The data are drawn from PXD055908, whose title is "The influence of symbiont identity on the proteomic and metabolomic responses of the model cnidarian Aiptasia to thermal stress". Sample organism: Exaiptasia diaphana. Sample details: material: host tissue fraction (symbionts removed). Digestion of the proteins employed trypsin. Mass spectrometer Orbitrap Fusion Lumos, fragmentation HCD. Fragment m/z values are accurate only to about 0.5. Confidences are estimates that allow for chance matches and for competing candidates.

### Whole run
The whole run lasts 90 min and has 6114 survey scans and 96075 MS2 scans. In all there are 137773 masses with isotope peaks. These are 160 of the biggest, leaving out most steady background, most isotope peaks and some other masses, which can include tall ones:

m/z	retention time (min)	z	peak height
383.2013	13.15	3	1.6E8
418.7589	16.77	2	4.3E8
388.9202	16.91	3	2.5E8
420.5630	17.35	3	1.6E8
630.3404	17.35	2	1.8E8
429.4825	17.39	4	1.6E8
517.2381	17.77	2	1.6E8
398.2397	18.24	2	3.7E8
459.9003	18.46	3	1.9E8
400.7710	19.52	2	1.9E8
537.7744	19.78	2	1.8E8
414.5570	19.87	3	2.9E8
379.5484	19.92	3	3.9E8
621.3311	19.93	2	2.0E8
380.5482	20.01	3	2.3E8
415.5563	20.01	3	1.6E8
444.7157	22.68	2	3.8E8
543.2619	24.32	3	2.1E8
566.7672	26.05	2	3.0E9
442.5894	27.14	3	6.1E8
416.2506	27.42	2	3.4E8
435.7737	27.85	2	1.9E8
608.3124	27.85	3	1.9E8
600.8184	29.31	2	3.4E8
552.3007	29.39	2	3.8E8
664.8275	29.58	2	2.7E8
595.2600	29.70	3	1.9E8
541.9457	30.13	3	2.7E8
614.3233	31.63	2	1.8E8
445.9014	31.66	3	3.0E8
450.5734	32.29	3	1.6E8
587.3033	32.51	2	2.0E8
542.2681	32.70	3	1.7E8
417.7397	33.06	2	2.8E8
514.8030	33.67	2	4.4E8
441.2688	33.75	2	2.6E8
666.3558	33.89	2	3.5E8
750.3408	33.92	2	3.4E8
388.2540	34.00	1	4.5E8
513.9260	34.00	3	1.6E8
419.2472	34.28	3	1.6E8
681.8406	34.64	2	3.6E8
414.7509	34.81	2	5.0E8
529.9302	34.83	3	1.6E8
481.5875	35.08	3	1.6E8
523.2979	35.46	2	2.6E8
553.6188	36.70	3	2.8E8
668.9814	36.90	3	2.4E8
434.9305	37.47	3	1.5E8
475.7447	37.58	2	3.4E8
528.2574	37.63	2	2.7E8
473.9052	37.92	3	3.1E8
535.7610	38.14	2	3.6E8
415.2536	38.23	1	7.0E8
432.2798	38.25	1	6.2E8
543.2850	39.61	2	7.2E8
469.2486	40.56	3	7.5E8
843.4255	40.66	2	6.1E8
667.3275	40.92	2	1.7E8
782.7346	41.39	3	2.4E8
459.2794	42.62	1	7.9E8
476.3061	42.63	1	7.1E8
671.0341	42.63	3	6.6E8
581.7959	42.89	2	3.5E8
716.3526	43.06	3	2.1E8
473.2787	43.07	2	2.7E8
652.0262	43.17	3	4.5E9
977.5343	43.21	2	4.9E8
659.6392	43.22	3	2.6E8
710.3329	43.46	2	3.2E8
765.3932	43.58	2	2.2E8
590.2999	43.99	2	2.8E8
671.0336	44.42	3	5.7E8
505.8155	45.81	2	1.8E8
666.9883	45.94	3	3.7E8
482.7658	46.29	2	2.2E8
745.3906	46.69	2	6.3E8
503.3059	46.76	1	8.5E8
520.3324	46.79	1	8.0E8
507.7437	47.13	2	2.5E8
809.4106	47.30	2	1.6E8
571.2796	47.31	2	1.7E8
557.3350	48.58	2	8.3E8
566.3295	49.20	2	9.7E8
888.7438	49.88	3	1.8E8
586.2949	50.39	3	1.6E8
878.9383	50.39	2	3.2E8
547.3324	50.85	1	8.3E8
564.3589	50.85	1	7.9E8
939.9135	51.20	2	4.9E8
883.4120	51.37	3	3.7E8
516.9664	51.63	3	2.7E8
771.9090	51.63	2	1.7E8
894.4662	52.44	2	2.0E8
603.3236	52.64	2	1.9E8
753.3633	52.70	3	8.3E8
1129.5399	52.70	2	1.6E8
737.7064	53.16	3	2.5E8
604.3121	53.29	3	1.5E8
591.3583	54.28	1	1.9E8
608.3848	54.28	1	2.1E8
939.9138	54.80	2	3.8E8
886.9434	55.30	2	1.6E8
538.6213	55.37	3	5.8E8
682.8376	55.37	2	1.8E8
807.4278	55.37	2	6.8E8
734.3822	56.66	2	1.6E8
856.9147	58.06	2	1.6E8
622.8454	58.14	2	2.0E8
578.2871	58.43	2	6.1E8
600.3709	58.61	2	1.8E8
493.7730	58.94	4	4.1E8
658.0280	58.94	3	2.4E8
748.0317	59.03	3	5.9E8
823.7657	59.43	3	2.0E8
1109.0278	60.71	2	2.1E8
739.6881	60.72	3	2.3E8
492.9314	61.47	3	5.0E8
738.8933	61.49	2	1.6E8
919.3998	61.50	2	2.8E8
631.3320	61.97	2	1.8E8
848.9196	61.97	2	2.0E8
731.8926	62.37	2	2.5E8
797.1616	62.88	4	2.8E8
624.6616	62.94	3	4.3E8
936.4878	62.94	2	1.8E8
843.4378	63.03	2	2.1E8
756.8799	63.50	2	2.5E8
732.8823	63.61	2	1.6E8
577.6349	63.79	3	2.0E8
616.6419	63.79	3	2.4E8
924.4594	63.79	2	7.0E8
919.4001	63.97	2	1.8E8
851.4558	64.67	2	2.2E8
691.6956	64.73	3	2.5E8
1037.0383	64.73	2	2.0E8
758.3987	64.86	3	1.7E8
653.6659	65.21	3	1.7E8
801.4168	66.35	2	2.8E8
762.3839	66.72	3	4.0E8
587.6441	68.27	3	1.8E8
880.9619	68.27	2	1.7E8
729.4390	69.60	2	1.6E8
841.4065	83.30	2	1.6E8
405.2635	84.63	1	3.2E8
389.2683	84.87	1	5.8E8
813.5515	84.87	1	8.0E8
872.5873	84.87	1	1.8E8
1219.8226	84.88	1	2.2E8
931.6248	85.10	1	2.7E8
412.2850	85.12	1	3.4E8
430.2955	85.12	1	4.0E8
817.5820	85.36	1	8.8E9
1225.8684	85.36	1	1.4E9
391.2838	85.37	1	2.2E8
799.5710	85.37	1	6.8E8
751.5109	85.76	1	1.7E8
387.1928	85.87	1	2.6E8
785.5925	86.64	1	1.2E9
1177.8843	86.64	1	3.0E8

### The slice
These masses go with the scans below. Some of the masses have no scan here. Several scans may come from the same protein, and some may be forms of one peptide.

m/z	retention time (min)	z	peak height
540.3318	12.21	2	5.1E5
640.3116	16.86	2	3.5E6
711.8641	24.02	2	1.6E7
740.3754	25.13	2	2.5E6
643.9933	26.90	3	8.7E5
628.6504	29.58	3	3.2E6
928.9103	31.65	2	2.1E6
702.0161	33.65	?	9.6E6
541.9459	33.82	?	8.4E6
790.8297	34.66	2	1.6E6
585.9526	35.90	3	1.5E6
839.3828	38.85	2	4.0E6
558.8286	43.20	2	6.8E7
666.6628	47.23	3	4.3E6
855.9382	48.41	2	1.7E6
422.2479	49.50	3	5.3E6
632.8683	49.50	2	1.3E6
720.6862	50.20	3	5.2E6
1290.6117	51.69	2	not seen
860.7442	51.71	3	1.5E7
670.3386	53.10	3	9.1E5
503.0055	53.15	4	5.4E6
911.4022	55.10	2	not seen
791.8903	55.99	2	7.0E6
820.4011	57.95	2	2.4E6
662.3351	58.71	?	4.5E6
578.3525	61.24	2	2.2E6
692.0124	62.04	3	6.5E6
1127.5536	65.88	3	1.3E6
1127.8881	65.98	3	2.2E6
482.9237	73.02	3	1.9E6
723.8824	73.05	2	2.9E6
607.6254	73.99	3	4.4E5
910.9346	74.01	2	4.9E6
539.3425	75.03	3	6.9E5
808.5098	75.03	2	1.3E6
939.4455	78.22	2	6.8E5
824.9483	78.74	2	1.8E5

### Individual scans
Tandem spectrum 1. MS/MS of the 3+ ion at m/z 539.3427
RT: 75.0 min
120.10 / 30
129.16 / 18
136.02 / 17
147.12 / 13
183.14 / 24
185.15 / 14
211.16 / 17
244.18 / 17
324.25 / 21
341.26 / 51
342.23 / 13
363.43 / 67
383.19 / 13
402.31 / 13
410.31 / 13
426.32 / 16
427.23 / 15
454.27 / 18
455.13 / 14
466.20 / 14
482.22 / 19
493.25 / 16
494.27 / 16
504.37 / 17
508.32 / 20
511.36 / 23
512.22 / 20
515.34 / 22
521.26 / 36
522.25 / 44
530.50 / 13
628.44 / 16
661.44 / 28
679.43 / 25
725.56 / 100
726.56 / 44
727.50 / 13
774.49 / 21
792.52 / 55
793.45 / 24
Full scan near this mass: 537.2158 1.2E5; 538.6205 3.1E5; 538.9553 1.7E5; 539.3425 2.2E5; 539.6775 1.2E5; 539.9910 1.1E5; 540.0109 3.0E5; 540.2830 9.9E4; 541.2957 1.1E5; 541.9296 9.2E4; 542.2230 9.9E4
Interpretation: [Gln->pyro-Glu]-QAKPLASLVPLILAAK - 99%
Assigned peaks:
ion	m/z
y(1)-H2O	129.16
y(1)	147.12
b(2)	183.14
y(7) 2+	363.43
y(4)	402.31
y(5)	515.34
b(5)	521.26
y(6)	628.44
b(7)-H2O	661.44
b(7)	679.43
y(7)	725.56
y(7) 13C	726.56
b(8)-H2O	774.49
b(8)	792.52
b(8) 13C	793.45

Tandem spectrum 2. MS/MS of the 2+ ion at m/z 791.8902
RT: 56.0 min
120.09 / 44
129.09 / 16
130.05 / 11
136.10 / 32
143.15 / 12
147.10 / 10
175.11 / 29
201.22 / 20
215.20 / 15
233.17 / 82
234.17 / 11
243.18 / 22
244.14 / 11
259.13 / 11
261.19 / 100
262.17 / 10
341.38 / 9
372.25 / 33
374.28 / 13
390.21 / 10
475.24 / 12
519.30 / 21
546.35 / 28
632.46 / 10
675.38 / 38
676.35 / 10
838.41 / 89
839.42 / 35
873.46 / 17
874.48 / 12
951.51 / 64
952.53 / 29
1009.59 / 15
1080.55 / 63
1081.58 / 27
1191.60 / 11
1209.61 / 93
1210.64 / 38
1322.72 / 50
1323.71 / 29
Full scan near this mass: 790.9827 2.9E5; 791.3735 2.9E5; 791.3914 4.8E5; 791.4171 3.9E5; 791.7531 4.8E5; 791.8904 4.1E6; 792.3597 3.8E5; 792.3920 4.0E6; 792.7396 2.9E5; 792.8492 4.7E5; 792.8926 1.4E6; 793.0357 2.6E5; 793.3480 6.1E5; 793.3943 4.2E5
Interpretation: IFIEEIYEQQDR - 99%
Assigned peaks:
ion	m/z
Imm-F	120.09
Imm-Y	136.10
y(1)	175.11
a(2)	233.17
b(2)-H2O	243.18
b(2)	261.19
b(3)	374.28
y(4)	546.35
b(5)	632.46
y(5)	675.38
y(5) 13C	676.35
y(6)	838.41
y(6) 13C	839.42
y(7)	951.51
y(7) 13C	952.53
a(8)	1009.59
y(8)	1080.55
y(8) 13C	1081.58
y(9)-H2O	1191.60
y(9)	1209.61
y(9) 13C	1210.64
y(10)	1322.72
y(10) 13C	1323.71

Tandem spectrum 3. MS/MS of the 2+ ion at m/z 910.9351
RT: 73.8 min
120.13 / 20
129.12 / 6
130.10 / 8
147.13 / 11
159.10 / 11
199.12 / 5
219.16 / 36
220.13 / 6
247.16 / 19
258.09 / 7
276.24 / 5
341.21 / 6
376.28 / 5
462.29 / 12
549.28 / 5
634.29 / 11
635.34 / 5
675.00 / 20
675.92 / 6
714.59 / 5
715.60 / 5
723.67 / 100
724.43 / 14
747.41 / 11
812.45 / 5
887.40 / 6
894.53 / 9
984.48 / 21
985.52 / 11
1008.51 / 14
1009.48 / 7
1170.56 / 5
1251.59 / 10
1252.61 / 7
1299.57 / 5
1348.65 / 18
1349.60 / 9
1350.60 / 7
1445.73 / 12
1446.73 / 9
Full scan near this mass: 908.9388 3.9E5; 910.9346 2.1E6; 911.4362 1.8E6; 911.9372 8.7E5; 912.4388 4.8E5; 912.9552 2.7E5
Interpretation: FVEPPGWNFLGDWEK - 99%
Assigned peaks:
ion	m/z
y(1)-H2O	129.12
y(1)-NH3	130.10
y(1)	147.13
Imm-W	159.10
a(2)	219.16
b(2)	247.16
y(2)-H2O	258.09
y(2)	276.24
b(3)	376.28
y(3)	462.29
y(5)	634.29
y(5) 13C	635.34
y(11) 2+	675.00
y(12)-H2O 2+	714.59
y(12) 2+	723.67
y(6)	747.41
y(7)	894.53
y(8)	1008.51
y(8) 13C	1009.48
b(10)-NH3	1170.56
y(10)	1251.59
y(10) 13C	1252.61
y(11)	1348.65
y(11) 13C	1349.60
y(12)	1445.73
y(12) 13C	1446.73

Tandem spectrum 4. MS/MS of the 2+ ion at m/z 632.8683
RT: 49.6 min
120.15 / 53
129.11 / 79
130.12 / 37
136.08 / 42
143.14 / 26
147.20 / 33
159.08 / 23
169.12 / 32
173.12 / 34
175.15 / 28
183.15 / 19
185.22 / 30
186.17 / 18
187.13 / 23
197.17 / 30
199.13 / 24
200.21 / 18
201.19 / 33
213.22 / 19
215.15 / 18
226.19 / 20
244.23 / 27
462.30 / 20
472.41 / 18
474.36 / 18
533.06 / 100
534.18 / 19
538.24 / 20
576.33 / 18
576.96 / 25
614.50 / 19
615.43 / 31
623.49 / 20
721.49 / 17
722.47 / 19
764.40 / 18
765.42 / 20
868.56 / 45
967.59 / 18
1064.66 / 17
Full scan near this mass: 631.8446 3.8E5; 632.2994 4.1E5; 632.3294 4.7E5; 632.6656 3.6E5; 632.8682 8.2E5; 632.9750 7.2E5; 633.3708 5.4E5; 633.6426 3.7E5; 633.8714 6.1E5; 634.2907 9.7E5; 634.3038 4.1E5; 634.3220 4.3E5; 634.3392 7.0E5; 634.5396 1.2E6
Interpretation: LSPVFKDFLAK - 99%
Assigned peaks:
ion	m/z
Imm-F	120.15
y(1)-H2O	129.11
y(1)	147.20
a(2)	173.12
b(2)-H2O	183.15
b(2)	201.19
y(9) 2+	533.06
y(5)-NH3 or y(10) 2+	576.33
y(6)	721.49
y(7)	868.56
y(8)	967.59
y(9)	1064.66

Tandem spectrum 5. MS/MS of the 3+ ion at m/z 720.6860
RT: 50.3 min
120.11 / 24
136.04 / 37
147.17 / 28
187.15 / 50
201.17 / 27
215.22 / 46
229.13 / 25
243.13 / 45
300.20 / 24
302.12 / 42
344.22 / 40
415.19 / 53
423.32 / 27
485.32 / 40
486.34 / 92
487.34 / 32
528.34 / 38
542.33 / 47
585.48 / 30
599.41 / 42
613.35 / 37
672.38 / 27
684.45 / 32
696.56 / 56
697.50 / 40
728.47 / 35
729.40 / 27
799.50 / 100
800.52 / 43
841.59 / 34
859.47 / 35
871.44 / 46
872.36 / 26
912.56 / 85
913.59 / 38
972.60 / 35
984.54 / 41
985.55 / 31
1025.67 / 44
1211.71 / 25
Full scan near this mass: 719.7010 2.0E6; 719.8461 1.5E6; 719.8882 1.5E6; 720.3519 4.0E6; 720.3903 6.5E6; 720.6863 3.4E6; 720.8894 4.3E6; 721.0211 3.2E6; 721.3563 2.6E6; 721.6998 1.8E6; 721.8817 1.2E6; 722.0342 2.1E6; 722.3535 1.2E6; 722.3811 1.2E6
Interpretation: GC[Carbamidomethyl]PRPGFSSADGELELPLEK as its M+1 isotope - 90%
Assigned peaks:
ion	m/z
Imm-F	120.11
y(1)	147.17
y(5) 2+	300.20
y(4)	486.34
y(4) 13C	487.34
y(5)	599.41
y(6)	728.47
y(7)	841.59
b(8)	859.47

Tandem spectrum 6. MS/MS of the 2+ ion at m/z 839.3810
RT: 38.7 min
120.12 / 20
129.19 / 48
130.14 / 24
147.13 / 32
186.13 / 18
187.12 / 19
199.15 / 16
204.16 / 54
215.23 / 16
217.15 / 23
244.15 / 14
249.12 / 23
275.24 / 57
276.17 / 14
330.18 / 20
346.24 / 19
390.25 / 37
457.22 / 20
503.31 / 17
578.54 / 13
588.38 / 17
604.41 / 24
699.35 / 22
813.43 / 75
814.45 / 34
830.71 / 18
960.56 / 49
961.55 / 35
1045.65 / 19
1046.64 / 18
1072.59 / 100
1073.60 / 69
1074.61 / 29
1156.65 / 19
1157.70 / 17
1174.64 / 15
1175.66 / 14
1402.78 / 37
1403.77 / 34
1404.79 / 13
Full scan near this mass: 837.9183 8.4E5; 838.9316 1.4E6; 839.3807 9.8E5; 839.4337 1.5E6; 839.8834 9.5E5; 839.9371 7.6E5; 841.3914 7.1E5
Interpretation: EFSELPDQNEDLNK - 60%
Assigned peaks:
ion	m/z
Imm-F	120.12
y(1)-H2O	129.19
y(1)	147.13
y(2)-NH3	244.15
a(2)	249.12
b(3)-H2O	346.24
b(5)-H2O	588.38
prec-H2O 2+	830.71
y(9)	1072.59
y(9) 13C	1073.60

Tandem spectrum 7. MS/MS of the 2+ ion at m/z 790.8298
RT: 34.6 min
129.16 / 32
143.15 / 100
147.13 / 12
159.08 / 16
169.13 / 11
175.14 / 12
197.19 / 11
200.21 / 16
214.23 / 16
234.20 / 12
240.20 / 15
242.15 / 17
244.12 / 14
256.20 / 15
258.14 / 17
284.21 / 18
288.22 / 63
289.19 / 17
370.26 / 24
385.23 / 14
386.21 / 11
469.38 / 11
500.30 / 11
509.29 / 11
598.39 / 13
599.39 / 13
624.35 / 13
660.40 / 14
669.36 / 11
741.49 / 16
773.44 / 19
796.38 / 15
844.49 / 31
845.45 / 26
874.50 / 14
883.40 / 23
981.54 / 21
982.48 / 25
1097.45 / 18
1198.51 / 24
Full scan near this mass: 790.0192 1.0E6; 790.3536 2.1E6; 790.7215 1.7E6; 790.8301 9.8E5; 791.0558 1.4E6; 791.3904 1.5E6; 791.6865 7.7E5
Interpretation: VPWTDVSGDDC[Carbamidomethyl]DSK - 99%
Assigned peaks:
ion	m/z
y(1)-H2O	129.16
y(1)	147.13
Imm-W	159.08
a(2)	169.13
b(2)	197.19
y(2)	234.20
y(4)	509.29
b(5)	599.39
y(5)	624.35
y(13) 2+	741.49
y(7)	796.38
y(8)	883.40
y(9)	982.48
y(10)	1097.45
y(11)	1198.51

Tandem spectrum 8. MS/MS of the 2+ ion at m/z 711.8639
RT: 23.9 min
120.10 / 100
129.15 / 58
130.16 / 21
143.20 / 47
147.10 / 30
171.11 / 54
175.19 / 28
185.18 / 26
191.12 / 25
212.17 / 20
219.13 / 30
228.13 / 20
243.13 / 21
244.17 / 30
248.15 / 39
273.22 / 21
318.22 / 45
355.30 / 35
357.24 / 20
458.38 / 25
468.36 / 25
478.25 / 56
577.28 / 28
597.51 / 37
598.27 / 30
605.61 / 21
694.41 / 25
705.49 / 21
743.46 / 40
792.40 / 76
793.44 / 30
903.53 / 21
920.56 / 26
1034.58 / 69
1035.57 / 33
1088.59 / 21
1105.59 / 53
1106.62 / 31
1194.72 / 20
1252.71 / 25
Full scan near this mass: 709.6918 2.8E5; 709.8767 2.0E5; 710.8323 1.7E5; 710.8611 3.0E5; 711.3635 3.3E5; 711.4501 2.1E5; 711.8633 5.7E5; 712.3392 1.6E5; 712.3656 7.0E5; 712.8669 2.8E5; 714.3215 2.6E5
Interpretation: VAFANQSQVTETK - 99%
Assigned peaks:
ion	m/z
Imm-F	120.10
y(1)-H2O	129.15
a(2)	143.20
y(1)	147.10
b(2)	171.11
y(2)	248.15
b(3)	318.22
y(4)	478.25
y(5)	577.28
y(6)	705.49
y(7)	792.40
y(7) 13C	793.44
y(8)-NH3	903.53
y(8)	920.56
y(9)	1034.58
y(9) 13C	1035.57
y(10)-NH3	1088.59
y(10)	1105.59
y(10) 13C	1106.62
y(11)	1252.71

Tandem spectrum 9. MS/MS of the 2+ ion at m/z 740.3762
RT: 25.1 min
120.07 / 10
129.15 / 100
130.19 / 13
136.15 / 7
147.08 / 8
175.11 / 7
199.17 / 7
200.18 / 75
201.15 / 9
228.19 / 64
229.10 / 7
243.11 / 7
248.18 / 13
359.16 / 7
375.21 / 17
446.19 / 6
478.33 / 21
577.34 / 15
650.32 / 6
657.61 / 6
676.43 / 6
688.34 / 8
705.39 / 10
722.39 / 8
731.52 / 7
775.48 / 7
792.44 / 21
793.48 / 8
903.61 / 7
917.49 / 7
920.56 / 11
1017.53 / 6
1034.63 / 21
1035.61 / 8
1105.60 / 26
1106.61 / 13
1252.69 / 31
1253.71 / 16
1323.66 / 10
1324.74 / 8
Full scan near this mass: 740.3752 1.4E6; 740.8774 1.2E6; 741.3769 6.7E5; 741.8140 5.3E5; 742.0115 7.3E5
Relative to scan 8, the neutral mass is about 57.02 Da heavier. Recurring here: that scan's y(4), y(5), y(6), y(7), y(8), y(9), y(10) and y(11). Shifted by that mass: scan 8's b(2) to 228.19, b(3) to 375.21.
Interpretation: [Carbamidomethyl]-VAFANQSQVTETK - 85%
Assigned peaks:
ion	m/z
Imm-F	120.07
a(1)	129.15
y(1)	147.08
a(2)	200.18
b(2)	228.19
y(2)	248.18
y(3)-H2O	359.16
b(3)	375.21
b(4)	446.19
y(4)	478.33
y(5)	577.34
y(6)	705.39
prec-H2O 2+	731.52
y(7)	792.44
y(7) 13C	793.48
y(8)	920.56
y(9)-NH3	1017.53
y(9)	1034.63
y(9) 13C	1035.61
y(10)	1105.60
y(10) 13C	1106.61
y(11)	1252.69
y(11) 13C	1253.71
y(12)	1323.66
y(12) 13C	1324.74

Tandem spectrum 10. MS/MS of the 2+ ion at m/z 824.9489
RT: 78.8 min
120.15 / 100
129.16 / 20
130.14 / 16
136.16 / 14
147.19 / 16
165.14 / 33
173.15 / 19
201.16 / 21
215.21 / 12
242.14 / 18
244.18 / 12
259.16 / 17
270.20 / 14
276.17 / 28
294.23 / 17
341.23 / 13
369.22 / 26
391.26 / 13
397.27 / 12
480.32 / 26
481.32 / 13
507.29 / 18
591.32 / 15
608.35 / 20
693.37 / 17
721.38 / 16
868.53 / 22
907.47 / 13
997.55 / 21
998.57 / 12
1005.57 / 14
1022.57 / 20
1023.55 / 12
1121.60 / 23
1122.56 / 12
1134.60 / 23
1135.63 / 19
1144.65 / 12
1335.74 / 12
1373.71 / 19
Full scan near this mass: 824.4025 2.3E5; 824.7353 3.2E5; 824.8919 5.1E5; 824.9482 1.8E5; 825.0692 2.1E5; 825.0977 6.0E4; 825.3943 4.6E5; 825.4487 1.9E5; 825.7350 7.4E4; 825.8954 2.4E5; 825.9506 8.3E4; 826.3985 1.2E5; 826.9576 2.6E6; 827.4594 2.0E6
Interpretation: SLITLVDTLGEGAFGR - 90%
Assigned peaks:
ion	m/z
Imm-F	120.15
a(2)	173.15
b(2)	201.16
y(2)-NH3	215.21
b(4)-H2O	397.27
y(5)	507.29
y(7)	693.37
y(9)	907.47
y(10)-NH3	1005.57
y(10)	1022.57
y(10) 13C	1023.55
y(11)	1121.60
y(11) 13C	1122.56
y(13)	1335.74

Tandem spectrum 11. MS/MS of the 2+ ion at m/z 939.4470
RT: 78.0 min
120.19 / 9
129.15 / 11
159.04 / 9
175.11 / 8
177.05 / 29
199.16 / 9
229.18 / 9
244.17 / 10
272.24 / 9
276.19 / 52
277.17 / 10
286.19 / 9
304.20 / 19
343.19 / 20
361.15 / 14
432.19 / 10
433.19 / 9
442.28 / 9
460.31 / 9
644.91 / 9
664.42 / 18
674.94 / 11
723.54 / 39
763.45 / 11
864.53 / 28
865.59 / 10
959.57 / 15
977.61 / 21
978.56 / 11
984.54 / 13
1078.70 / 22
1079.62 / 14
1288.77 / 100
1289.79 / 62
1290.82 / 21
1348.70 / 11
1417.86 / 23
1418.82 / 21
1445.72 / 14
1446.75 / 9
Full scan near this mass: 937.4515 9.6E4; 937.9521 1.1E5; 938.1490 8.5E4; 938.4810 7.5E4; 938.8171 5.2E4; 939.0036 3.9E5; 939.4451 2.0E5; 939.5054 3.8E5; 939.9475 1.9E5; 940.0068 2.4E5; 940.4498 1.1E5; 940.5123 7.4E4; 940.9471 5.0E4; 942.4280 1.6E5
Interpretation: [Carbamidomethyl]-FVEPPGWNFLGDWEK - 35%
Assigned peaks:
ion	m/z
Imm-F	120.19
y(1)-H2O	129.15
Imm-W	159.04
a(1)	177.05
y(2) or a(2)	276.19
b(2)-H2O	286.19
b(2)	304.20
b(3)	433.19
y(11) 2+	674.94
y(12) 2+	723.54
b(8)	984.54
y(11)	1348.70
y(12)	1445.72
y(12) 13C	1446.75

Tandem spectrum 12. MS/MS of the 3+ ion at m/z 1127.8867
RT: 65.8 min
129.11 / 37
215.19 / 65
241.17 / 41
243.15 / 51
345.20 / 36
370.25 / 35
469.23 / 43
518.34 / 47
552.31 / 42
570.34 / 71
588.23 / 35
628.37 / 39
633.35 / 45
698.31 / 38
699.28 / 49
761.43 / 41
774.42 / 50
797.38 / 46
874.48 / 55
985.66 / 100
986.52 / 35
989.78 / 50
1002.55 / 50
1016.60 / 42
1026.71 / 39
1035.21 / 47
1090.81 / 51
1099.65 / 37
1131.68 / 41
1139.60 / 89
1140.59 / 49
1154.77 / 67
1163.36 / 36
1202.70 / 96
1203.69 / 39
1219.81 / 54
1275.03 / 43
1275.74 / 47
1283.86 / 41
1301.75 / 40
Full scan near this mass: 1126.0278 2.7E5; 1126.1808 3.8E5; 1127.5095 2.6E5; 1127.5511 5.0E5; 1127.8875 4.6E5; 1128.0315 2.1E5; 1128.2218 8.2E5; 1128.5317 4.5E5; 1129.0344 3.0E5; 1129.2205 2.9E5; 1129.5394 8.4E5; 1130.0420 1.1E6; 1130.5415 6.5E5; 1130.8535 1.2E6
Interpretation: ELEDTQVQLQQVSEQANTSIHQLQDLEEK as its M+1 isotope - 90%
Assigned peaks:
ion	m/z
y(1)-H2O	129.11
a(2)	215.19
b(2)	243.15
b(4)-H2O	469.23
y(4)	518.34
y(9) 2+ or b(5)-H2O	570.34
b(5)	588.23
y(16) 3+	628.37
y(5)	633.35
b(6)-H2O	698.31
b(6)-NH3	699.28
y(6)	761.43
b(7)-H2O	797.38
y(7)	874.48
y(17) 2+	985.66
y(8)	1002.55
y(18) 2+	1035.21
y(9)	1139.60
y(9) 13C	1140.59
y(20) 2+	1163.36
y(21) 2+	1219.81
y(22) 2+	1283.86

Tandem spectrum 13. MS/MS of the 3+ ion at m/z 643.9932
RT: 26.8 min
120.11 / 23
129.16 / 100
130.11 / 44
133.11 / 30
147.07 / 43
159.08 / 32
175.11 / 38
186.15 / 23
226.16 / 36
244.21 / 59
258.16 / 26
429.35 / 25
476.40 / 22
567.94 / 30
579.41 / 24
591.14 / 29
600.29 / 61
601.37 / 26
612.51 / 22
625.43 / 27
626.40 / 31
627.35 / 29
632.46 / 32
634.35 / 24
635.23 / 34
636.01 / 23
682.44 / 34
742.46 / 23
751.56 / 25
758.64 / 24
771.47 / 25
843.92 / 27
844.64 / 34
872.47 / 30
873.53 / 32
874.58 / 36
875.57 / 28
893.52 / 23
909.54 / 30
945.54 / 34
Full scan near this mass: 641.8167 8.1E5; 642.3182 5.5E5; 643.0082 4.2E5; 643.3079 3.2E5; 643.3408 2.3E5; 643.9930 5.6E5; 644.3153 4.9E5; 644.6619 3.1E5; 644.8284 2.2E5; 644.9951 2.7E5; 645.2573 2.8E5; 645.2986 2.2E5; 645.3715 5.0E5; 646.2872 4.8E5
Interpretation: DQWKDQALANKNEIEK - 90%
Assigned peaks:
ion	m/z
y(1)-H2O	129.16
y(1)	147.07
Imm-W	159.08
b(2)-H2O	226.16
b(2)	244.21
y(2)-H2O	258.16
y(5)	632.46
b(13) 2+	771.47
y(14) 2+	843.92
b(7)	872.47
y(7)	874.58
y(8)	945.54

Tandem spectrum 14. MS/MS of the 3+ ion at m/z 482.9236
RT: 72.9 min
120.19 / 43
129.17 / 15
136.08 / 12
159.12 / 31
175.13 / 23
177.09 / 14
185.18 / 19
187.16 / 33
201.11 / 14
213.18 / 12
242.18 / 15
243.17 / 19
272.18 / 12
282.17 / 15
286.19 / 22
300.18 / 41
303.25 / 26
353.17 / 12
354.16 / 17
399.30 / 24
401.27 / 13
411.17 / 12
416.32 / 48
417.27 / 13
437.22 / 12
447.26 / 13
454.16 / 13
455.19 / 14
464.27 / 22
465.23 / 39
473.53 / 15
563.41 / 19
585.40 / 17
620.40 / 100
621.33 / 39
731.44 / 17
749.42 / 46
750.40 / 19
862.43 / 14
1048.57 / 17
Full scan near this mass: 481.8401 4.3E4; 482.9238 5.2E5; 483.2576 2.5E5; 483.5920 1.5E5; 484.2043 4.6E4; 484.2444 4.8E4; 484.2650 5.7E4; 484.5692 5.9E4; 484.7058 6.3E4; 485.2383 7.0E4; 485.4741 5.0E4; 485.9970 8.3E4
Interpretation: DAIVGELEGFLQR - 99%
Assigned peaks:
ion	m/z
Imm-F	120.19
a(2)	159.12
y(1)	175.13
b(2)	187.16
a(3)	272.18
b(3)-H2O or y(4) 2+	282.17
y(2)-NH3	286.19
b(3)	300.18
y(2)	303.25
b(4)	399.30
y(3)	416.32
y(3) 13C	417.27
y(4)	563.41
b(6)	585.40
y(5)	620.40
y(5) 13C	621.33
y(6)-H2O	731.44
y(6)	749.42
y(6) 13C	750.40
y(7)	862.43
y(9)	1048.57

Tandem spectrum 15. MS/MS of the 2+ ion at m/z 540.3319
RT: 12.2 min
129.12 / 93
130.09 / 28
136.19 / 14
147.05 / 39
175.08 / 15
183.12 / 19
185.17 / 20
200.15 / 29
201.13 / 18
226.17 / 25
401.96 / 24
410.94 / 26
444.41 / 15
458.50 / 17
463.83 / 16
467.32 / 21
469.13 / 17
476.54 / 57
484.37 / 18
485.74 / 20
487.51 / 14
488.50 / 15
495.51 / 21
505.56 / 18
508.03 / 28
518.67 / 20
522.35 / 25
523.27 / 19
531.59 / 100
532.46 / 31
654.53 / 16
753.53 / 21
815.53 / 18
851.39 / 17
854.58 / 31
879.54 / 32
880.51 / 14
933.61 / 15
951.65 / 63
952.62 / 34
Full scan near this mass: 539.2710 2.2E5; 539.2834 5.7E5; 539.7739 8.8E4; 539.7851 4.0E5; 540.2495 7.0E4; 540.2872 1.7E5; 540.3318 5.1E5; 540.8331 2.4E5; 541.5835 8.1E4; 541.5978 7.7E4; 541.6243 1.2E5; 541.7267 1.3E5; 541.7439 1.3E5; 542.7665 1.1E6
Interpretation: KPTVAVHSIK - 99%
Assigned peaks:
ion	m/z
y(1)-H2O	129.12
y(1)	147.05
b(2)	226.17
b(8) 2+	410.94
y(9) 2+	476.54
y(4)	484.37
prec-H2O 2+	531.59
y(6)	654.53
y(7)	753.53
y(8)	854.58
b(9)	933.61
y(9)	951.65
y(9) 13C	952.62

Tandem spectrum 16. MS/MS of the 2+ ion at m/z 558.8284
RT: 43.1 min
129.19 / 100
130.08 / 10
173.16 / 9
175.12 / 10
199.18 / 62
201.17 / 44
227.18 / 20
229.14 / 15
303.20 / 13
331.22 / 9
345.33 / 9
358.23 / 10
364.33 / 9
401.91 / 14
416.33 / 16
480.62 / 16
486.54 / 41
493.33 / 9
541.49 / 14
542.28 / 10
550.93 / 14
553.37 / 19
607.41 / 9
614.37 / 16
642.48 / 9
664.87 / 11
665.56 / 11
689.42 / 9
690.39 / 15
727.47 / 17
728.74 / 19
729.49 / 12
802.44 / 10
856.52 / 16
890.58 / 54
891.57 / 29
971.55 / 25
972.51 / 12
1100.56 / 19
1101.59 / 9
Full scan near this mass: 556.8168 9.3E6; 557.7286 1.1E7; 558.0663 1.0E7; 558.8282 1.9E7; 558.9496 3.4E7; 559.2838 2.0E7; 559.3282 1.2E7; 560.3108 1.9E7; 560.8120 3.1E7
Interpretation: LISIEATELK - 65%
Assigned peaks:
ion	m/z
y(1)-H2O	129.19
a(2)	199.18
b(2)	227.18
y(6)	690.39
y(8)	890.58
y(8) 13C	891.57

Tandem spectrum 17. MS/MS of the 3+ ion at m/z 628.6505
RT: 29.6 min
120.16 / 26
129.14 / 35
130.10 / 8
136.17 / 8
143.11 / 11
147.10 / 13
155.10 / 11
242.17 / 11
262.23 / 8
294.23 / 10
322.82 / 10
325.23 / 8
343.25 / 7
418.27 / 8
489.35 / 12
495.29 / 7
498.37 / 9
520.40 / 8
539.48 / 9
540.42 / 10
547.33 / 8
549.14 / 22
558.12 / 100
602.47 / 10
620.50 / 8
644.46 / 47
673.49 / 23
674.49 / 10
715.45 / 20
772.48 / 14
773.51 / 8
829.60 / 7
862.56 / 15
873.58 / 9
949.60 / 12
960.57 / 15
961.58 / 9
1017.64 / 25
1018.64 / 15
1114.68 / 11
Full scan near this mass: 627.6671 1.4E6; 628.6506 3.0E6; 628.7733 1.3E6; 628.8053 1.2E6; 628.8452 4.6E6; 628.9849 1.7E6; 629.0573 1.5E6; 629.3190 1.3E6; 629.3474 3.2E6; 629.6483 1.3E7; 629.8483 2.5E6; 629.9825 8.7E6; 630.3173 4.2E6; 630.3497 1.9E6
Interpretation: KVDTSIKYQDDAPEFK - 90%
Assigned peaks:
ion	m/z
Imm-F	120.16
y(1)-H2O	129.14
Imm-Y	136.17
y(1)	147.10
y(2)	294.23
b(6) 2+	322.82
b(3)-H2O	325.23
b(3)	343.25
y(4)	520.40
b(6)	644.46
b(7)	772.48
b(7) 13C	773.51
y(8)	949.60

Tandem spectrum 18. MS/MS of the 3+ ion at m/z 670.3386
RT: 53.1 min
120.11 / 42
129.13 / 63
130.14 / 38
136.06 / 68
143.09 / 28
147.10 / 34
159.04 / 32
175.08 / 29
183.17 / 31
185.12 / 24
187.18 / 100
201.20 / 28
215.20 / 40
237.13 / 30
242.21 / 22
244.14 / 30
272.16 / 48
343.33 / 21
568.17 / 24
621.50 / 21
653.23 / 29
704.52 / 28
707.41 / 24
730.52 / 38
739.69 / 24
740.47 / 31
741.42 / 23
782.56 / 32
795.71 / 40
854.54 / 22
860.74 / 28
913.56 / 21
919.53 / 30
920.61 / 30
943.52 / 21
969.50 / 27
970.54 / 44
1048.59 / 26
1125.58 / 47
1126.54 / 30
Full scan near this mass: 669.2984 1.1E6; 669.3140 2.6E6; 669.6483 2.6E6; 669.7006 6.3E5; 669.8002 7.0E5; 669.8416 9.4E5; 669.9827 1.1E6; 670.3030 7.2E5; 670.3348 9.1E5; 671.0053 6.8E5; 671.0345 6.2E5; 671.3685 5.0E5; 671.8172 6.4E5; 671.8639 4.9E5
Interpretation: EC[Carbamidomethyl]LQALDFLHSNGVIHR - 90%
Assigned peaks:
ion	m/z
Imm-F	120.11
y(1)	175.08
b(2)-H2O	272.16
y(12) 2+	704.52
y(13) 2+	739.69
y(7)	782.56
y(15) 2+	860.74
y(8)	919.53

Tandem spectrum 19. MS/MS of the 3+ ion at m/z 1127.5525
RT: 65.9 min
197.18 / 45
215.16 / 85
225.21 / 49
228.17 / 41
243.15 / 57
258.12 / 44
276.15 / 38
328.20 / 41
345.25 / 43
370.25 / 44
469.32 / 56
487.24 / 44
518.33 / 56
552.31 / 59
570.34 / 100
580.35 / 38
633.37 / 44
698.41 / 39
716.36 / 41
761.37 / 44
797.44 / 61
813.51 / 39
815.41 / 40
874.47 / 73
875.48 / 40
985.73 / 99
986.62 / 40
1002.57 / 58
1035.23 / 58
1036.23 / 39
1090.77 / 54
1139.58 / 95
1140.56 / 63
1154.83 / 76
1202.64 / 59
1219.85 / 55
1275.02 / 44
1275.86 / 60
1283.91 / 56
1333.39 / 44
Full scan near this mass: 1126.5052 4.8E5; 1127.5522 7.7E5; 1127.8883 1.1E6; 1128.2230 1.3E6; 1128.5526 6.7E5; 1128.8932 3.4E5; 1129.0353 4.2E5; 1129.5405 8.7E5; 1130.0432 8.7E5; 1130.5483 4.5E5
Interpretation: ELEDTQVQLQQVSEQANTSIHQLQDLEEK - 99%
Assigned peaks:
ion	m/z
a(2)	215.16
b(2)	243.15
y(2)	276.15
b(4)	487.24
y(4)	518.33
y(9) 2+ or b(5)-H2O	570.34
y(5)	633.37
b(6)	716.36
y(6)	761.37
b(7)-H2O	797.44
y(14) 2+	813.51
b(7)	815.41
y(7)	874.47
y(7) 13C	875.48
y(17) 2+	985.73
y(8)	1002.57
y(18) 2+	1035.23
y(9)	1139.58
y(9) 13C	1140.56
y(21) 2+	1219.85
y(22) 2+	1283.91
y(23) 2+	1333.39

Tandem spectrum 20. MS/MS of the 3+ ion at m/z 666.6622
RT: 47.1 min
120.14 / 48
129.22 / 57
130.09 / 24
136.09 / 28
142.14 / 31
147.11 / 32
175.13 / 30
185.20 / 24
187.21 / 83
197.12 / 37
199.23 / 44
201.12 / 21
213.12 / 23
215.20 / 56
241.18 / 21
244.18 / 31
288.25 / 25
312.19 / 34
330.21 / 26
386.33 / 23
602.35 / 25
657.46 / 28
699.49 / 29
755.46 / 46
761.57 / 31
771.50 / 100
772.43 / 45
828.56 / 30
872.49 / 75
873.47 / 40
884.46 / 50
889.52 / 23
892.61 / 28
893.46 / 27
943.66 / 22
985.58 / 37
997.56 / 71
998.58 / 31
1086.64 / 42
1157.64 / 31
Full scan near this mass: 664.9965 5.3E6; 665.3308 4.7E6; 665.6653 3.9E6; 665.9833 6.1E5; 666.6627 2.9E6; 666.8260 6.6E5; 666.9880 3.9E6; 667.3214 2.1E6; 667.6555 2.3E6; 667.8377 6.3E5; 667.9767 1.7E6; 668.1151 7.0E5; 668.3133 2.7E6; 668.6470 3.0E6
Interpretation: LTDFGFC[Carbamidomethyl]ATITPEQNKR - 99%
Assigned peaks:
ion	m/z
Imm-F	120.14
y(1)	175.13
a(2)	187.21
b(2)-H2O	197.12
b(2)	215.20
b(3)-H2O	312.19
b(3)	330.21
y(6) 2+	386.33
y(5)-NH3	657.46
y(13) 2+	761.57
y(6)	771.50
y(6) 13C	772.43
y(7)	872.49
y(7) 13C	873.47
y(15) 2+	892.61
y(8)	985.58
y(9)	1086.64
y(10)	1157.64

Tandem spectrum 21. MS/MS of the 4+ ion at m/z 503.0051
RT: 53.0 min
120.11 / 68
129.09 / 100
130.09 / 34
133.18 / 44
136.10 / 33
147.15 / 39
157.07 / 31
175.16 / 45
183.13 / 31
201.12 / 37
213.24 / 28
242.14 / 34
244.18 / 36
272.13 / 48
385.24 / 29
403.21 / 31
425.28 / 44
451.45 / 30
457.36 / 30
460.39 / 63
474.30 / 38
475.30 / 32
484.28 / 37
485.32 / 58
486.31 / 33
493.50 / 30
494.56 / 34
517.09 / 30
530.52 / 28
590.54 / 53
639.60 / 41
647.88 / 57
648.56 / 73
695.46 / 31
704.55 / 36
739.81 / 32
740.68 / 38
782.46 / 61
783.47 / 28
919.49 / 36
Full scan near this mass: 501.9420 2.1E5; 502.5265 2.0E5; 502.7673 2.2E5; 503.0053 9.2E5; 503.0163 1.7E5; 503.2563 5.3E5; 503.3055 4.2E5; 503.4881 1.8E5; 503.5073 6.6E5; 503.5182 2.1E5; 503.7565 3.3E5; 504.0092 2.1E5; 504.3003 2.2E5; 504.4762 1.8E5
Same neutral mass as scan 18, at another charge and at about the same time. Shared peaks include scan 18's y(1), y(7), y(8), y(12) 2+ and y(13) 2+.
Interpretation: EC[Carbamidomethyl]LQALDFLHSNGVIHR - 99%
Assigned peaks:
ion	m/z
Imm-F	120.11
y(1)	175.16
y(3) 2+	213.24
b(3)-H2O	385.24
b(3)	403.21
y(3)	425.28
y(8)-H2O 2+	451.45
y(8) 2+	460.39
y(9) 2+	517.09
y(14)-H2O 3+	530.52
y(10) 2+	590.54
y(11) 2+	647.88
y(6)	695.46
y(12) 2+	704.55
y(13) 2+	739.81
y(7)	782.46
y(7) 13C	783.47
y(8)	919.49

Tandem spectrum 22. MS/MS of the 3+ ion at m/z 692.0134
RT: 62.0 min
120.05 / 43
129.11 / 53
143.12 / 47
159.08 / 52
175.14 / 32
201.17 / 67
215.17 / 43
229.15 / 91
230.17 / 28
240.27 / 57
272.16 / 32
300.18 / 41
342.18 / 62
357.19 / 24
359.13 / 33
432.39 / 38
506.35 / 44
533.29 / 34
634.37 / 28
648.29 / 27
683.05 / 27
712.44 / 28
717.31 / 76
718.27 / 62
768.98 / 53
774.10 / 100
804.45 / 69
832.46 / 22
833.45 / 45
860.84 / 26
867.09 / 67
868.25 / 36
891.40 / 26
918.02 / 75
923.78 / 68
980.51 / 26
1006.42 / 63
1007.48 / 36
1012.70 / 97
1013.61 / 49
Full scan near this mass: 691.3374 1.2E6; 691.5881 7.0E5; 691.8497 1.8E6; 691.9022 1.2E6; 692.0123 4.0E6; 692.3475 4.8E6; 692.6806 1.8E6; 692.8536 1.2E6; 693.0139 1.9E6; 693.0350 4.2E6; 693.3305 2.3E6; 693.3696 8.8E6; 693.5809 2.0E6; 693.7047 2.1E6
Interpretation: VELWLGLEKDQDDWTAR - 99%
Assigned peaks:
ion	m/z
Imm-W	159.08
y(1)	175.14
a(2)	201.17
b(2)	229.15
b(3)	342.18
y(4)	533.29
y(5)	648.29
y(12) 2+	717.31
y(13) 2+	774.10
y(14) 2+	867.09
y(7)	891.40
y(15) 2+	923.78
y(8)	1006.42
y(8) 13C	1007.48

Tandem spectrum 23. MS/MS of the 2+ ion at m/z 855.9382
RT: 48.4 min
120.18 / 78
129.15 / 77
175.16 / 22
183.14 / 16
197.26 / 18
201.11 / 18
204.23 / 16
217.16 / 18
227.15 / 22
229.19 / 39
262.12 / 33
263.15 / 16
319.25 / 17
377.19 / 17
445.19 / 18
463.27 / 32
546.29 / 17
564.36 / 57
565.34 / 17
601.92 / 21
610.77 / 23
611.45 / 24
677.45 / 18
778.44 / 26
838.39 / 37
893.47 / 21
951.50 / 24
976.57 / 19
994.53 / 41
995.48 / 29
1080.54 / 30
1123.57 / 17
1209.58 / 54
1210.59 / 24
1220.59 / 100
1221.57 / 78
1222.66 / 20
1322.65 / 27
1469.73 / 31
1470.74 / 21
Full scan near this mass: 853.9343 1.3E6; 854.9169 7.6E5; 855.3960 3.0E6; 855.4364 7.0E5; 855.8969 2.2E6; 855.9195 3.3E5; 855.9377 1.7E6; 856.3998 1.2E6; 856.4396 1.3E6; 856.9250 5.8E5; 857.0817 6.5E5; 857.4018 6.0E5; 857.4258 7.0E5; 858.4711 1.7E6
Against scan 2, this peptide measures about 128.10 Da heavier. The peaks in common include scan 2's y(1), y(4), y(6), y(7), y(8), y(9) and y(10).
Interpretation: KIFIEEIYEQQDR - 99%
Assigned peaks:
ion	m/z
Imm-F	120.18
y(1)	175.16
y(4)	546.29
y(6)	838.39
y(7)	951.50
y(8)	1080.54
y(9)	1209.58
y(9) 13C	1210.59
y(10)	1322.65
y(11)	1469.73
y(11) 13C	1470.74

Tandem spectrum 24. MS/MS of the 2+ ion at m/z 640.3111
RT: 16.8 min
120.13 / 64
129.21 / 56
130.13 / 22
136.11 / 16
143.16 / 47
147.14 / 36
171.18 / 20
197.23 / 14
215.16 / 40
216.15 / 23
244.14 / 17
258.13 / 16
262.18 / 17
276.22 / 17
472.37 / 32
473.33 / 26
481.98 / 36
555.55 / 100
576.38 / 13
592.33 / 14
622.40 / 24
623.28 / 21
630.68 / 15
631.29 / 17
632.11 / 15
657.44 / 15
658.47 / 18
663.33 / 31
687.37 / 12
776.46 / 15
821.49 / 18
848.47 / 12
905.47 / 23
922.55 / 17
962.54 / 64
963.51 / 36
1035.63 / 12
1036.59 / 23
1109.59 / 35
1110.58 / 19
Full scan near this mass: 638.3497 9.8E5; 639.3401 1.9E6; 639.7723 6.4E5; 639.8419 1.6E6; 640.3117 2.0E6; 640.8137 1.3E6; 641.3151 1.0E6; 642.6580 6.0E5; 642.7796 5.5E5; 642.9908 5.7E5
Interpretation: GLFGGGKEEEEK - 99%
Assigned peaks:
ion	m/z
Imm-F	120.13
y(1)-H2O	129.21
a(2)	143.16
y(1)	147.14
b(2)	171.18
y(2)-H2O	258.13
y(2)	276.22
y(9) 2+	481.98
y(10) 2+	555.55
prec-H2O 2+	631.29
y(5)	663.33
y(7)	848.47
y(8)	905.47
y(9)	962.54
y(9) 13C	963.51
y(10)	1109.59
y(10) 13C	1110.58

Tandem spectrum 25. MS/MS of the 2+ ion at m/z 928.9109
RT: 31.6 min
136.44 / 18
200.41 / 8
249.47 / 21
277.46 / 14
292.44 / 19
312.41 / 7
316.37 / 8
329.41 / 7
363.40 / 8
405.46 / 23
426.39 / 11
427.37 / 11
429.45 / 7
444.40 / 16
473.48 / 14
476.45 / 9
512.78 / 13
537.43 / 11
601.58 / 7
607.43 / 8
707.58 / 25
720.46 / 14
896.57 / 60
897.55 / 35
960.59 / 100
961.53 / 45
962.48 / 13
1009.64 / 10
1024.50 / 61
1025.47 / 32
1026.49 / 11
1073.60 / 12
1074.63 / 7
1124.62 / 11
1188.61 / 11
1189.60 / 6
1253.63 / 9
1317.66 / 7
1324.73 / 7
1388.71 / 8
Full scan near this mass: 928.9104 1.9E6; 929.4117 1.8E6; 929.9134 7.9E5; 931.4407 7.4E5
Interpretation: IYQAEDIPQM[Oxidation]DTGM[Oxidation]GR - 90%
Assigned peaks:
ion	m/z
Imm-Y	136.44
a(2)	249.47
b(2)	277.46
b(3)	405.46
b(4)	476.45
y(9) 2+	512.78
y(5)	537.43
b(6)	720.46
y(9)	1024.50
y(9) 13C	1025.47
b(10)-NH3	1188.61
b(10)-NH3 13C	1189.60

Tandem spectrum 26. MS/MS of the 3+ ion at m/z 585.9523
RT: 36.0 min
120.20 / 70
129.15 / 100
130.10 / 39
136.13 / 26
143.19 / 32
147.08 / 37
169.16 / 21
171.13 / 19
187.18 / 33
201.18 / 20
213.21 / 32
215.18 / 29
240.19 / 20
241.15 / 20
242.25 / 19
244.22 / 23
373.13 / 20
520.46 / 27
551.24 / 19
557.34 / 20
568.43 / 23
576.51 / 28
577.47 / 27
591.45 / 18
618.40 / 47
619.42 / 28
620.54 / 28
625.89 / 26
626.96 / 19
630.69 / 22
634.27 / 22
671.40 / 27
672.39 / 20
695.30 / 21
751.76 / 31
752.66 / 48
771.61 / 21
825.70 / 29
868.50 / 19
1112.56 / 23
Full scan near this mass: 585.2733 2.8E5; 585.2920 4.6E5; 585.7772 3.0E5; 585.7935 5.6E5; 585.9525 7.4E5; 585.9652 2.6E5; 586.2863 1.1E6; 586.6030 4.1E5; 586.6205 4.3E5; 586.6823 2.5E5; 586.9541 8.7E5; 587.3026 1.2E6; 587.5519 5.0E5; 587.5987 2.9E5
Relative to scan 17, this peptide measures about 128.09 Da lighter. Shared peaks include scan 17's y(1) and y(4). Shifted by that mass: that scan's b(3) to 215.18 (b(2) here).
Interpretation: VDTSIKYQDDAPEFK - 90%
Assigned peaks:
ion	m/z
Imm-F	120.20
y(1)-H2O	129.15
Imm-Y	136.13
y(1)	147.08
a(2)	187.18
b(2)	215.18
y(4)	520.46
y(5)	591.45
y(13) 2+	771.61
y(9)	1112.56

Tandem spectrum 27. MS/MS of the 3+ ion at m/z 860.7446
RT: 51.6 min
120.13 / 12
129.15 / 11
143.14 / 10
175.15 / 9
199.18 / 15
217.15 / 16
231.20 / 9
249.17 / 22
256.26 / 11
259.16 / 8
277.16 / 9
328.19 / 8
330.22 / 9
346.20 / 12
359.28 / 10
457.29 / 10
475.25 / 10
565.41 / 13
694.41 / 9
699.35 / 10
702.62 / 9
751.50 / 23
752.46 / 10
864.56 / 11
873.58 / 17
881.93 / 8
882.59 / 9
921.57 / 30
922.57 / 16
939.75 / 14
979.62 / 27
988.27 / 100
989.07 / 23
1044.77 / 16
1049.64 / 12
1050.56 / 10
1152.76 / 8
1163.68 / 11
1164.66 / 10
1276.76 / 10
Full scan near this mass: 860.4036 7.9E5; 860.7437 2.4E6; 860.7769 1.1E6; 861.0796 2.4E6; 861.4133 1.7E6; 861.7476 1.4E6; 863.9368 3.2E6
Interpretation: EFSELPDQNEDLNKGIGEGVAYR - 99%
Assigned peaks:
ion	m/z
Imm-F	120.13
y(1)	175.15
a(2)	249.17
b(2)-H2O	259.16
b(2)	277.16
b(3)-H2O	346.20
b(4)-H2O	475.25
y(5)	565.41
y(6)	694.41
y(7)	751.50
y(7) 13C	752.46
y(8)	864.56
y(16) 2+	881.93
y(9)	921.57
y(9) 13C	922.57
y(17) 2+	939.75
y(18) 2+	988.27
y(19) 2+	1044.77
y(10)	1049.64
y(10) 13C	1050.56
y(21) 2+	1152.76
y(11)	1163.68
y(11) 13C	1164.66
y(12)	1276.76

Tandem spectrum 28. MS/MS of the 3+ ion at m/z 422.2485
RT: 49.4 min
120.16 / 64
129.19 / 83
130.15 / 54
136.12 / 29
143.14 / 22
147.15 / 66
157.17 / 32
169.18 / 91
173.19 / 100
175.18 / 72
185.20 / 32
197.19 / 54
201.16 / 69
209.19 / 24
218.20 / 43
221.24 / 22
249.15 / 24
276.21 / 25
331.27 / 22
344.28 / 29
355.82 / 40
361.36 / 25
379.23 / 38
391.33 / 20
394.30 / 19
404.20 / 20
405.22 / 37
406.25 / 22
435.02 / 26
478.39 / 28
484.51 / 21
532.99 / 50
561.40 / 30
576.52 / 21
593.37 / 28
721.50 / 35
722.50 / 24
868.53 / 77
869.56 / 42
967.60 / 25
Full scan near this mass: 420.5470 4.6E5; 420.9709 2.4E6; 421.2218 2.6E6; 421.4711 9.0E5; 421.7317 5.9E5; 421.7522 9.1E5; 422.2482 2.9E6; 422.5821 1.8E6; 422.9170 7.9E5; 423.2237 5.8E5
The same neutral mass as scan 4, at another charge and at about the same time. Recurring here: that scan's b(2), y(1), y(6), y(7), y(8) and y(9) 2+.
Interpretation: LSPVFKDFLAK - 99%
Assigned peaks:
ion	m/z
Imm-F	120.16
y(1)-H2O	129.19
y(1)	147.15
a(2)	173.19
b(2)	201.16
y(2)	218.20
y(3)	331.27
y(9) 3+	355.82
y(6) 2+	361.36
b(4)-H2O	379.23
b(7) 2+	394.30
y(7) 2+	435.02
y(4)	478.39
y(8) 2+	484.51
y(9) 2+	532.99
y(10) 2+	576.52
y(5)	593.37
y(6)	721.50
y(7)	868.53
y(7) 13C	869.56
y(8)	967.60

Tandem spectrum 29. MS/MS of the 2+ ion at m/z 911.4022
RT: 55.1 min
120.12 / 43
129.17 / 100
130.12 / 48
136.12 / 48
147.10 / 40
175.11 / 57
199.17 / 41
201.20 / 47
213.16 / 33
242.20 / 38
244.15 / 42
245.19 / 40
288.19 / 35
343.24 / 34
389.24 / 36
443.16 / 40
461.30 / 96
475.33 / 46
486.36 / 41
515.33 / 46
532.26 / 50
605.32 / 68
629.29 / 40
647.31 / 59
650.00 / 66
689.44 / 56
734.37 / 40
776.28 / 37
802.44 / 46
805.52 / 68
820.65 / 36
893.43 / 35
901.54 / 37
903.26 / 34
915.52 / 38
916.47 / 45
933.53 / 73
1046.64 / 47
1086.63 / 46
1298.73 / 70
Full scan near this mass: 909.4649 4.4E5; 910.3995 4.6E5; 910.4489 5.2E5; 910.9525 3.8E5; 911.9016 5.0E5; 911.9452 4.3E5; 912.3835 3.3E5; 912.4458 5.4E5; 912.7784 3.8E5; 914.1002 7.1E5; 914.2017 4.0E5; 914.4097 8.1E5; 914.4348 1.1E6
Interpretation: [Gln->pyro-Glu]-QFSDADEIQAEC[Carbamidomethyl]AQVK - 99%
Assigned peaks:
ion	m/z
Imm-F	120.12
y(1)-H2O	129.17
y(1)	147.10
b(2)-NH3	242.20
b(4)-H2O	443.16
b(4)	461.30
b(5)	532.26
y(5)	605.32
b(6)-H2O	629.29
b(6)	647.31
y(6)	734.37
b(7)	776.28
y(7)	805.52
y(8)	933.53
y(9)	1046.64

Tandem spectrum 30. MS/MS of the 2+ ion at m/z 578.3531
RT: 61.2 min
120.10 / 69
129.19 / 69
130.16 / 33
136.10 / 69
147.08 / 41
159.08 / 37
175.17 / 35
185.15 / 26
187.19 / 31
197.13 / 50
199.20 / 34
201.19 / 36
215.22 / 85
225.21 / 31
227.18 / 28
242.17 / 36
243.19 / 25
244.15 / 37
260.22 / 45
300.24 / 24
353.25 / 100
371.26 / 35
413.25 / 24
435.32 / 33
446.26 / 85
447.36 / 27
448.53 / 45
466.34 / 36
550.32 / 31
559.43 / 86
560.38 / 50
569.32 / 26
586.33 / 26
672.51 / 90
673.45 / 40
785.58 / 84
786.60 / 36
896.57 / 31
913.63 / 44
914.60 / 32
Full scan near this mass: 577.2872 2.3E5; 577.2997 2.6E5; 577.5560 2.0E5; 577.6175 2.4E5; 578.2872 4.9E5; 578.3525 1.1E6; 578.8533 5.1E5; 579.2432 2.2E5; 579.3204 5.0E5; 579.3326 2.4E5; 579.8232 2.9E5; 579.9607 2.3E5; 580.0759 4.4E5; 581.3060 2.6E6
Interpretation: ELQLLIGELK - 99%
Assigned peaks:
ion	m/z
y(1)-H2O	129.19
y(1)	147.08
a(2)	215.22
b(2)-H2O	225.21
y(2)	260.22
b(3)-H2O	353.25
b(3)	371.26
y(4)	446.26
y(4) 13C	447.36
b(4)-H2O	466.34
y(5)	559.43
prec-H2O 2+	569.32
y(6)	672.51
y(6) 13C	673.45
y(7)	785.58
y(7) 13C	786.60
b(8)	896.57
y(8)	913.63
y(8) 13C	914.60

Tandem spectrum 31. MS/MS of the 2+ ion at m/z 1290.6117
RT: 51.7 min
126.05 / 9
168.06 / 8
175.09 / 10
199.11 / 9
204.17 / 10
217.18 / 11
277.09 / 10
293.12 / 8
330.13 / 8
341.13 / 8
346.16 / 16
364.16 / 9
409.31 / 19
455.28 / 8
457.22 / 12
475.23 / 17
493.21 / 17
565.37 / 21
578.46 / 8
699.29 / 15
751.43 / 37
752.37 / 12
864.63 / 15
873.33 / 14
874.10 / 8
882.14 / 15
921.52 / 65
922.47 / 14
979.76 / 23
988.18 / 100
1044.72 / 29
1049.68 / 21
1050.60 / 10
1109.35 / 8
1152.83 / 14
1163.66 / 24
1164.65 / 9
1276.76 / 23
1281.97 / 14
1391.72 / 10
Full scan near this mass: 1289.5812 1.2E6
The same neutral mass as scan 27, in a different charge state and at about the same time. Recurring here: that scan's y(9), y(10), y(11), y(12), y(16) 2+, y(18) 2+, y(19) 2+ and y(21) 2+.
Interpretation: EFSELPDQNEDLNKGIGEGVAYR - 99%
Assigned peaks:
ion	m/z
y(1)	175.09
b(2)	277.09
b(3)-H2O	346.16
b(3)	364.16
y(3)	409.31
b(4)-H2O	475.23
b(4)	493.21
y(5)	565.37
a(5)	578.46
y(7)	751.43
y(7) 13C	752.37
y(8)	864.63
y(16) 2+	882.14
y(9)	921.52
y(9) 13C	922.47
y(18) 2+	988.18
y(19) 2+	1044.72
y(10)	1049.68
y(10) 13C	1050.60
y(20) 2+	1109.35
y(21) 2+	1152.83
y(11)	1163.66
y(11) 13C	1164.65
y(12)	1276.76
prec-H2O 2+	1281.97
y(13)	1391.72

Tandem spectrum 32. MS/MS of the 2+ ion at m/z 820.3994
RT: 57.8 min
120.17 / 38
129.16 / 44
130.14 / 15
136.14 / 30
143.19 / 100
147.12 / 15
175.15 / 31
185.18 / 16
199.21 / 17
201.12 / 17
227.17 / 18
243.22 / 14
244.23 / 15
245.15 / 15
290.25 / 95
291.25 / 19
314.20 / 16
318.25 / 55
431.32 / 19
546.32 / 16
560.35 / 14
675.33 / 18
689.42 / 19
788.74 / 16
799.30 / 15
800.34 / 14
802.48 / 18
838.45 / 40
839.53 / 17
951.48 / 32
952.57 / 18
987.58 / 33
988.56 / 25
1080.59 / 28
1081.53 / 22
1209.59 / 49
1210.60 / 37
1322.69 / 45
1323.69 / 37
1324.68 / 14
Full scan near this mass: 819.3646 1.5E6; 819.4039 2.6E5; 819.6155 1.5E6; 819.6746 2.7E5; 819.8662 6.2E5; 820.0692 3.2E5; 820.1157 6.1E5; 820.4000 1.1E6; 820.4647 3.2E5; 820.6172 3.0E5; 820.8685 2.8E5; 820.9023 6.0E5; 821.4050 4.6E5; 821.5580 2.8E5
Relative to scan 2, the neutral mass is about 57.02 Da heavier. The peaks in common include scan 2's y(1), y(4), y(5), y(6), y(7), y(8), y(9) and y(10). Shifted by that mass: scan 2's b(2) to 318.25, b(3) to 431.32, b(5) to 689.42.
Interpretation: [Carbamidomethyl]-IFIEEIYEQQDR - 65%
Assigned peaks:
ion	m/z
Imm-F	120.17
Imm-Y	136.14
a(1)	143.19
y(1)	175.15
a(2) or y(2)	290.25
b(2)	318.25
b(3)	431.32
y(4)	546.32
b(4)	560.35
y(5)	675.33
b(5)	689.42
b(6)	802.48
y(6)	838.45
y(6) 13C	839.53
y(7)	951.48
y(7) 13C	952.57
y(8)	1080.59
y(8) 13C	1081.53
y(9)	1209.59
y(9) 13C	1210.60
y(10)	1322.69
y(10) 13C	1323.69

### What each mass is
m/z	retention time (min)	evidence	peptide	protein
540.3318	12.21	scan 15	KPTVAVHSIK	C2 domain-containing protein (A0A913YG55)
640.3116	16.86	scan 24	GLFGGGKEEEEK	C2 domain-containing protein (A0A913YG55)
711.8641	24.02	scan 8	VAFANQSQVTETK	C2 domain-containing protein (A0A913YG55)
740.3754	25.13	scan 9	[Carbamidomethyl]-VAFANQSQVTETK	C2 domain-containing protein (A0A913YG55)
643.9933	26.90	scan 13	DQWKDQALANKNEIEK	Uncharacterized protein (A0A913XZ32)
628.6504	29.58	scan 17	KVDTSIKYQDDAPEFK	C2 domain-containing protein (A0A913YG55)
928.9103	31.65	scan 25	IYQAEDIPQM[Oxidation]DTGM[Oxidation]GR	C2 domain-containing protein (A0A913YG55)
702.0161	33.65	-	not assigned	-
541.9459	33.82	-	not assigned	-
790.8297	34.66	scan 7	VPWTDVSGDDC[Carbamidomethyl]DSK	C2 domain-containing protein (A0A913YG55)
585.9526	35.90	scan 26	VDTSIKYQDDAPEFK	C2 domain-containing protein (A0A913YG55)
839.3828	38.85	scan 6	EFSELPDQNEDLNK (uncertain)	C2 domain-containing protein (A0A913YG55), if the peptide is right
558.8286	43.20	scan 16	LISIEATELK (uncertain)	C2 domain-containing protein (A0A913YG55), if the peptide is right
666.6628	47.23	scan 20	LTDFGFC[Carbamidomethyl]ATITPEQNKR	non-specific serine/threonine protein kinase (A0A913Y1U2)
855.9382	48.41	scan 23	KIFIEEIYEQQDR	C2 domain-containing protein (A0A913YG55)
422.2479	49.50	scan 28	LSPVFKDFLAK	non-specific serine/threonine protein kinase (A0A913Y1U2)
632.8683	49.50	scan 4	LSPVFKDFLAK	non-specific serine/threonine protein kinase (A0A913Y1U2)
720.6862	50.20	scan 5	GC[Carbamidomethyl]PRPGFSSADGELELPLEK as its M+1 isotope	C2 domain-containing protein (A0A913YG55)
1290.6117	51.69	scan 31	EFSELPDQNEDLNKGIGEGVAYR	C2 domain-containing protein (A0A913YG55)
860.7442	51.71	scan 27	EFSELPDQNEDLNKGIGEGVAYR	C2 domain-containing protein (A0A913YG55)
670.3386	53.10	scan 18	EC[Carbamidomethyl]LQALDFLHSNGVIHR	non-specific serine/threonine protein kinase (A0A913Y1U2)
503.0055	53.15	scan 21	EC[Carbamidomethyl]LQALDFLHSNGVIHR	non-specific serine/threonine protein kinase (A0A913Y1U2)
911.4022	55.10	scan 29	[Gln->pyro-Glu]-QFSDADEIQAEC[Carbamidomethyl]AQVK	Uncharacterized protein (A0A913XZ32)
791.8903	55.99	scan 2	IFIEEIYEQQDR	C2 domain-containing protein (A0A913YG55)
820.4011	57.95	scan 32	[Carbamidomethyl]-IFIEEIYEQQDR (uncertain)	C2 domain-containing protein (A0A913YG55), if the peptide is right
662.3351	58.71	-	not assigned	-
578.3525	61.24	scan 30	ELQLLIGELK	Uncharacterized protein (A0A913XZ32)
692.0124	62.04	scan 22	VELWLGLEKDQDDWTAR	C2 domain-containing protein (A0A913YG55)
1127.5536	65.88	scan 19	ELEDTQVQLQQVSEQANTSIHQLQDLEEK	Uncharacterized protein (A0A913XZ32)
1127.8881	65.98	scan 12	ELEDTQVQLQQVSEQANTSIHQLQDLEEK as its M+1 isotope	Uncharacterized protein (A0A913XZ32)
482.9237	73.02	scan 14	DAIVGELEGFLQR	C2 domain-containing protein (A0A913YG55)
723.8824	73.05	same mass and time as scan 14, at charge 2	DAIVGELEGFLQR	C2 domain-containing protein (A0A913YG55)
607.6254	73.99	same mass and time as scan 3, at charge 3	FVEPPGWNFLGDWEK	C2 domain-containing protein (A0A913YG55)
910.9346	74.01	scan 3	FVEPPGWNFLGDWEK	C2 domain-containing protein (A0A913YG55)
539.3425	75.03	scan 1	[Gln->pyro-Glu]-QAKPLASLVPLILAAK	non-specific serine/threonine protein kinase (A0A913Y1U2)
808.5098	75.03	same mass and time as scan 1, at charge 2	[Gln->pyro-Glu]-QAKPLASLVPLILAAK	non-specific serine/threonine protein kinase (A0A913Y1U2)
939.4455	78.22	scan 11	[Carbamidomethyl]-FVEPPGWNFLGDWEK (only a guess)	C2 domain-containing protein (A0A913YG55), if the peptide is right
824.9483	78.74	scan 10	SLITLVDTLGEGAFGR	receptor protein-tyrosine kinase (A0A913YUB4)

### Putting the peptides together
- Scans 1, 4, 18, 20, 21 and 28: 4 peptides of non-specific serine/threonine protein kinase (A0A913Y1U2). These scans cover residues 539-555, 572-588, 657-667 and 690-705 of its 712 residues.
- Scans 2, 3, 5, 7, 8, 9, 14, 15, 17, 22, 23, 24, 25, 26, 27 and 31: 14 peptides of C2 domain-containing protein (A0A913YG55). These scans cover residues 99-114, 122-133, 151-166, 233-255, 505-517, 596-612, 640-674, 689-701, 713-726, 910-922 and 1155-1164 of its 1926 residues. Scans 6, 11, 16 and 32 may belong here too.
- Scans 12, 13, 19, 29 and 30: 4 peptides of Uncharacterized protein (A0A913XZ32). These scans cover residues 138-147, 215-243, 315-330 and 338-353 of its 737 residues.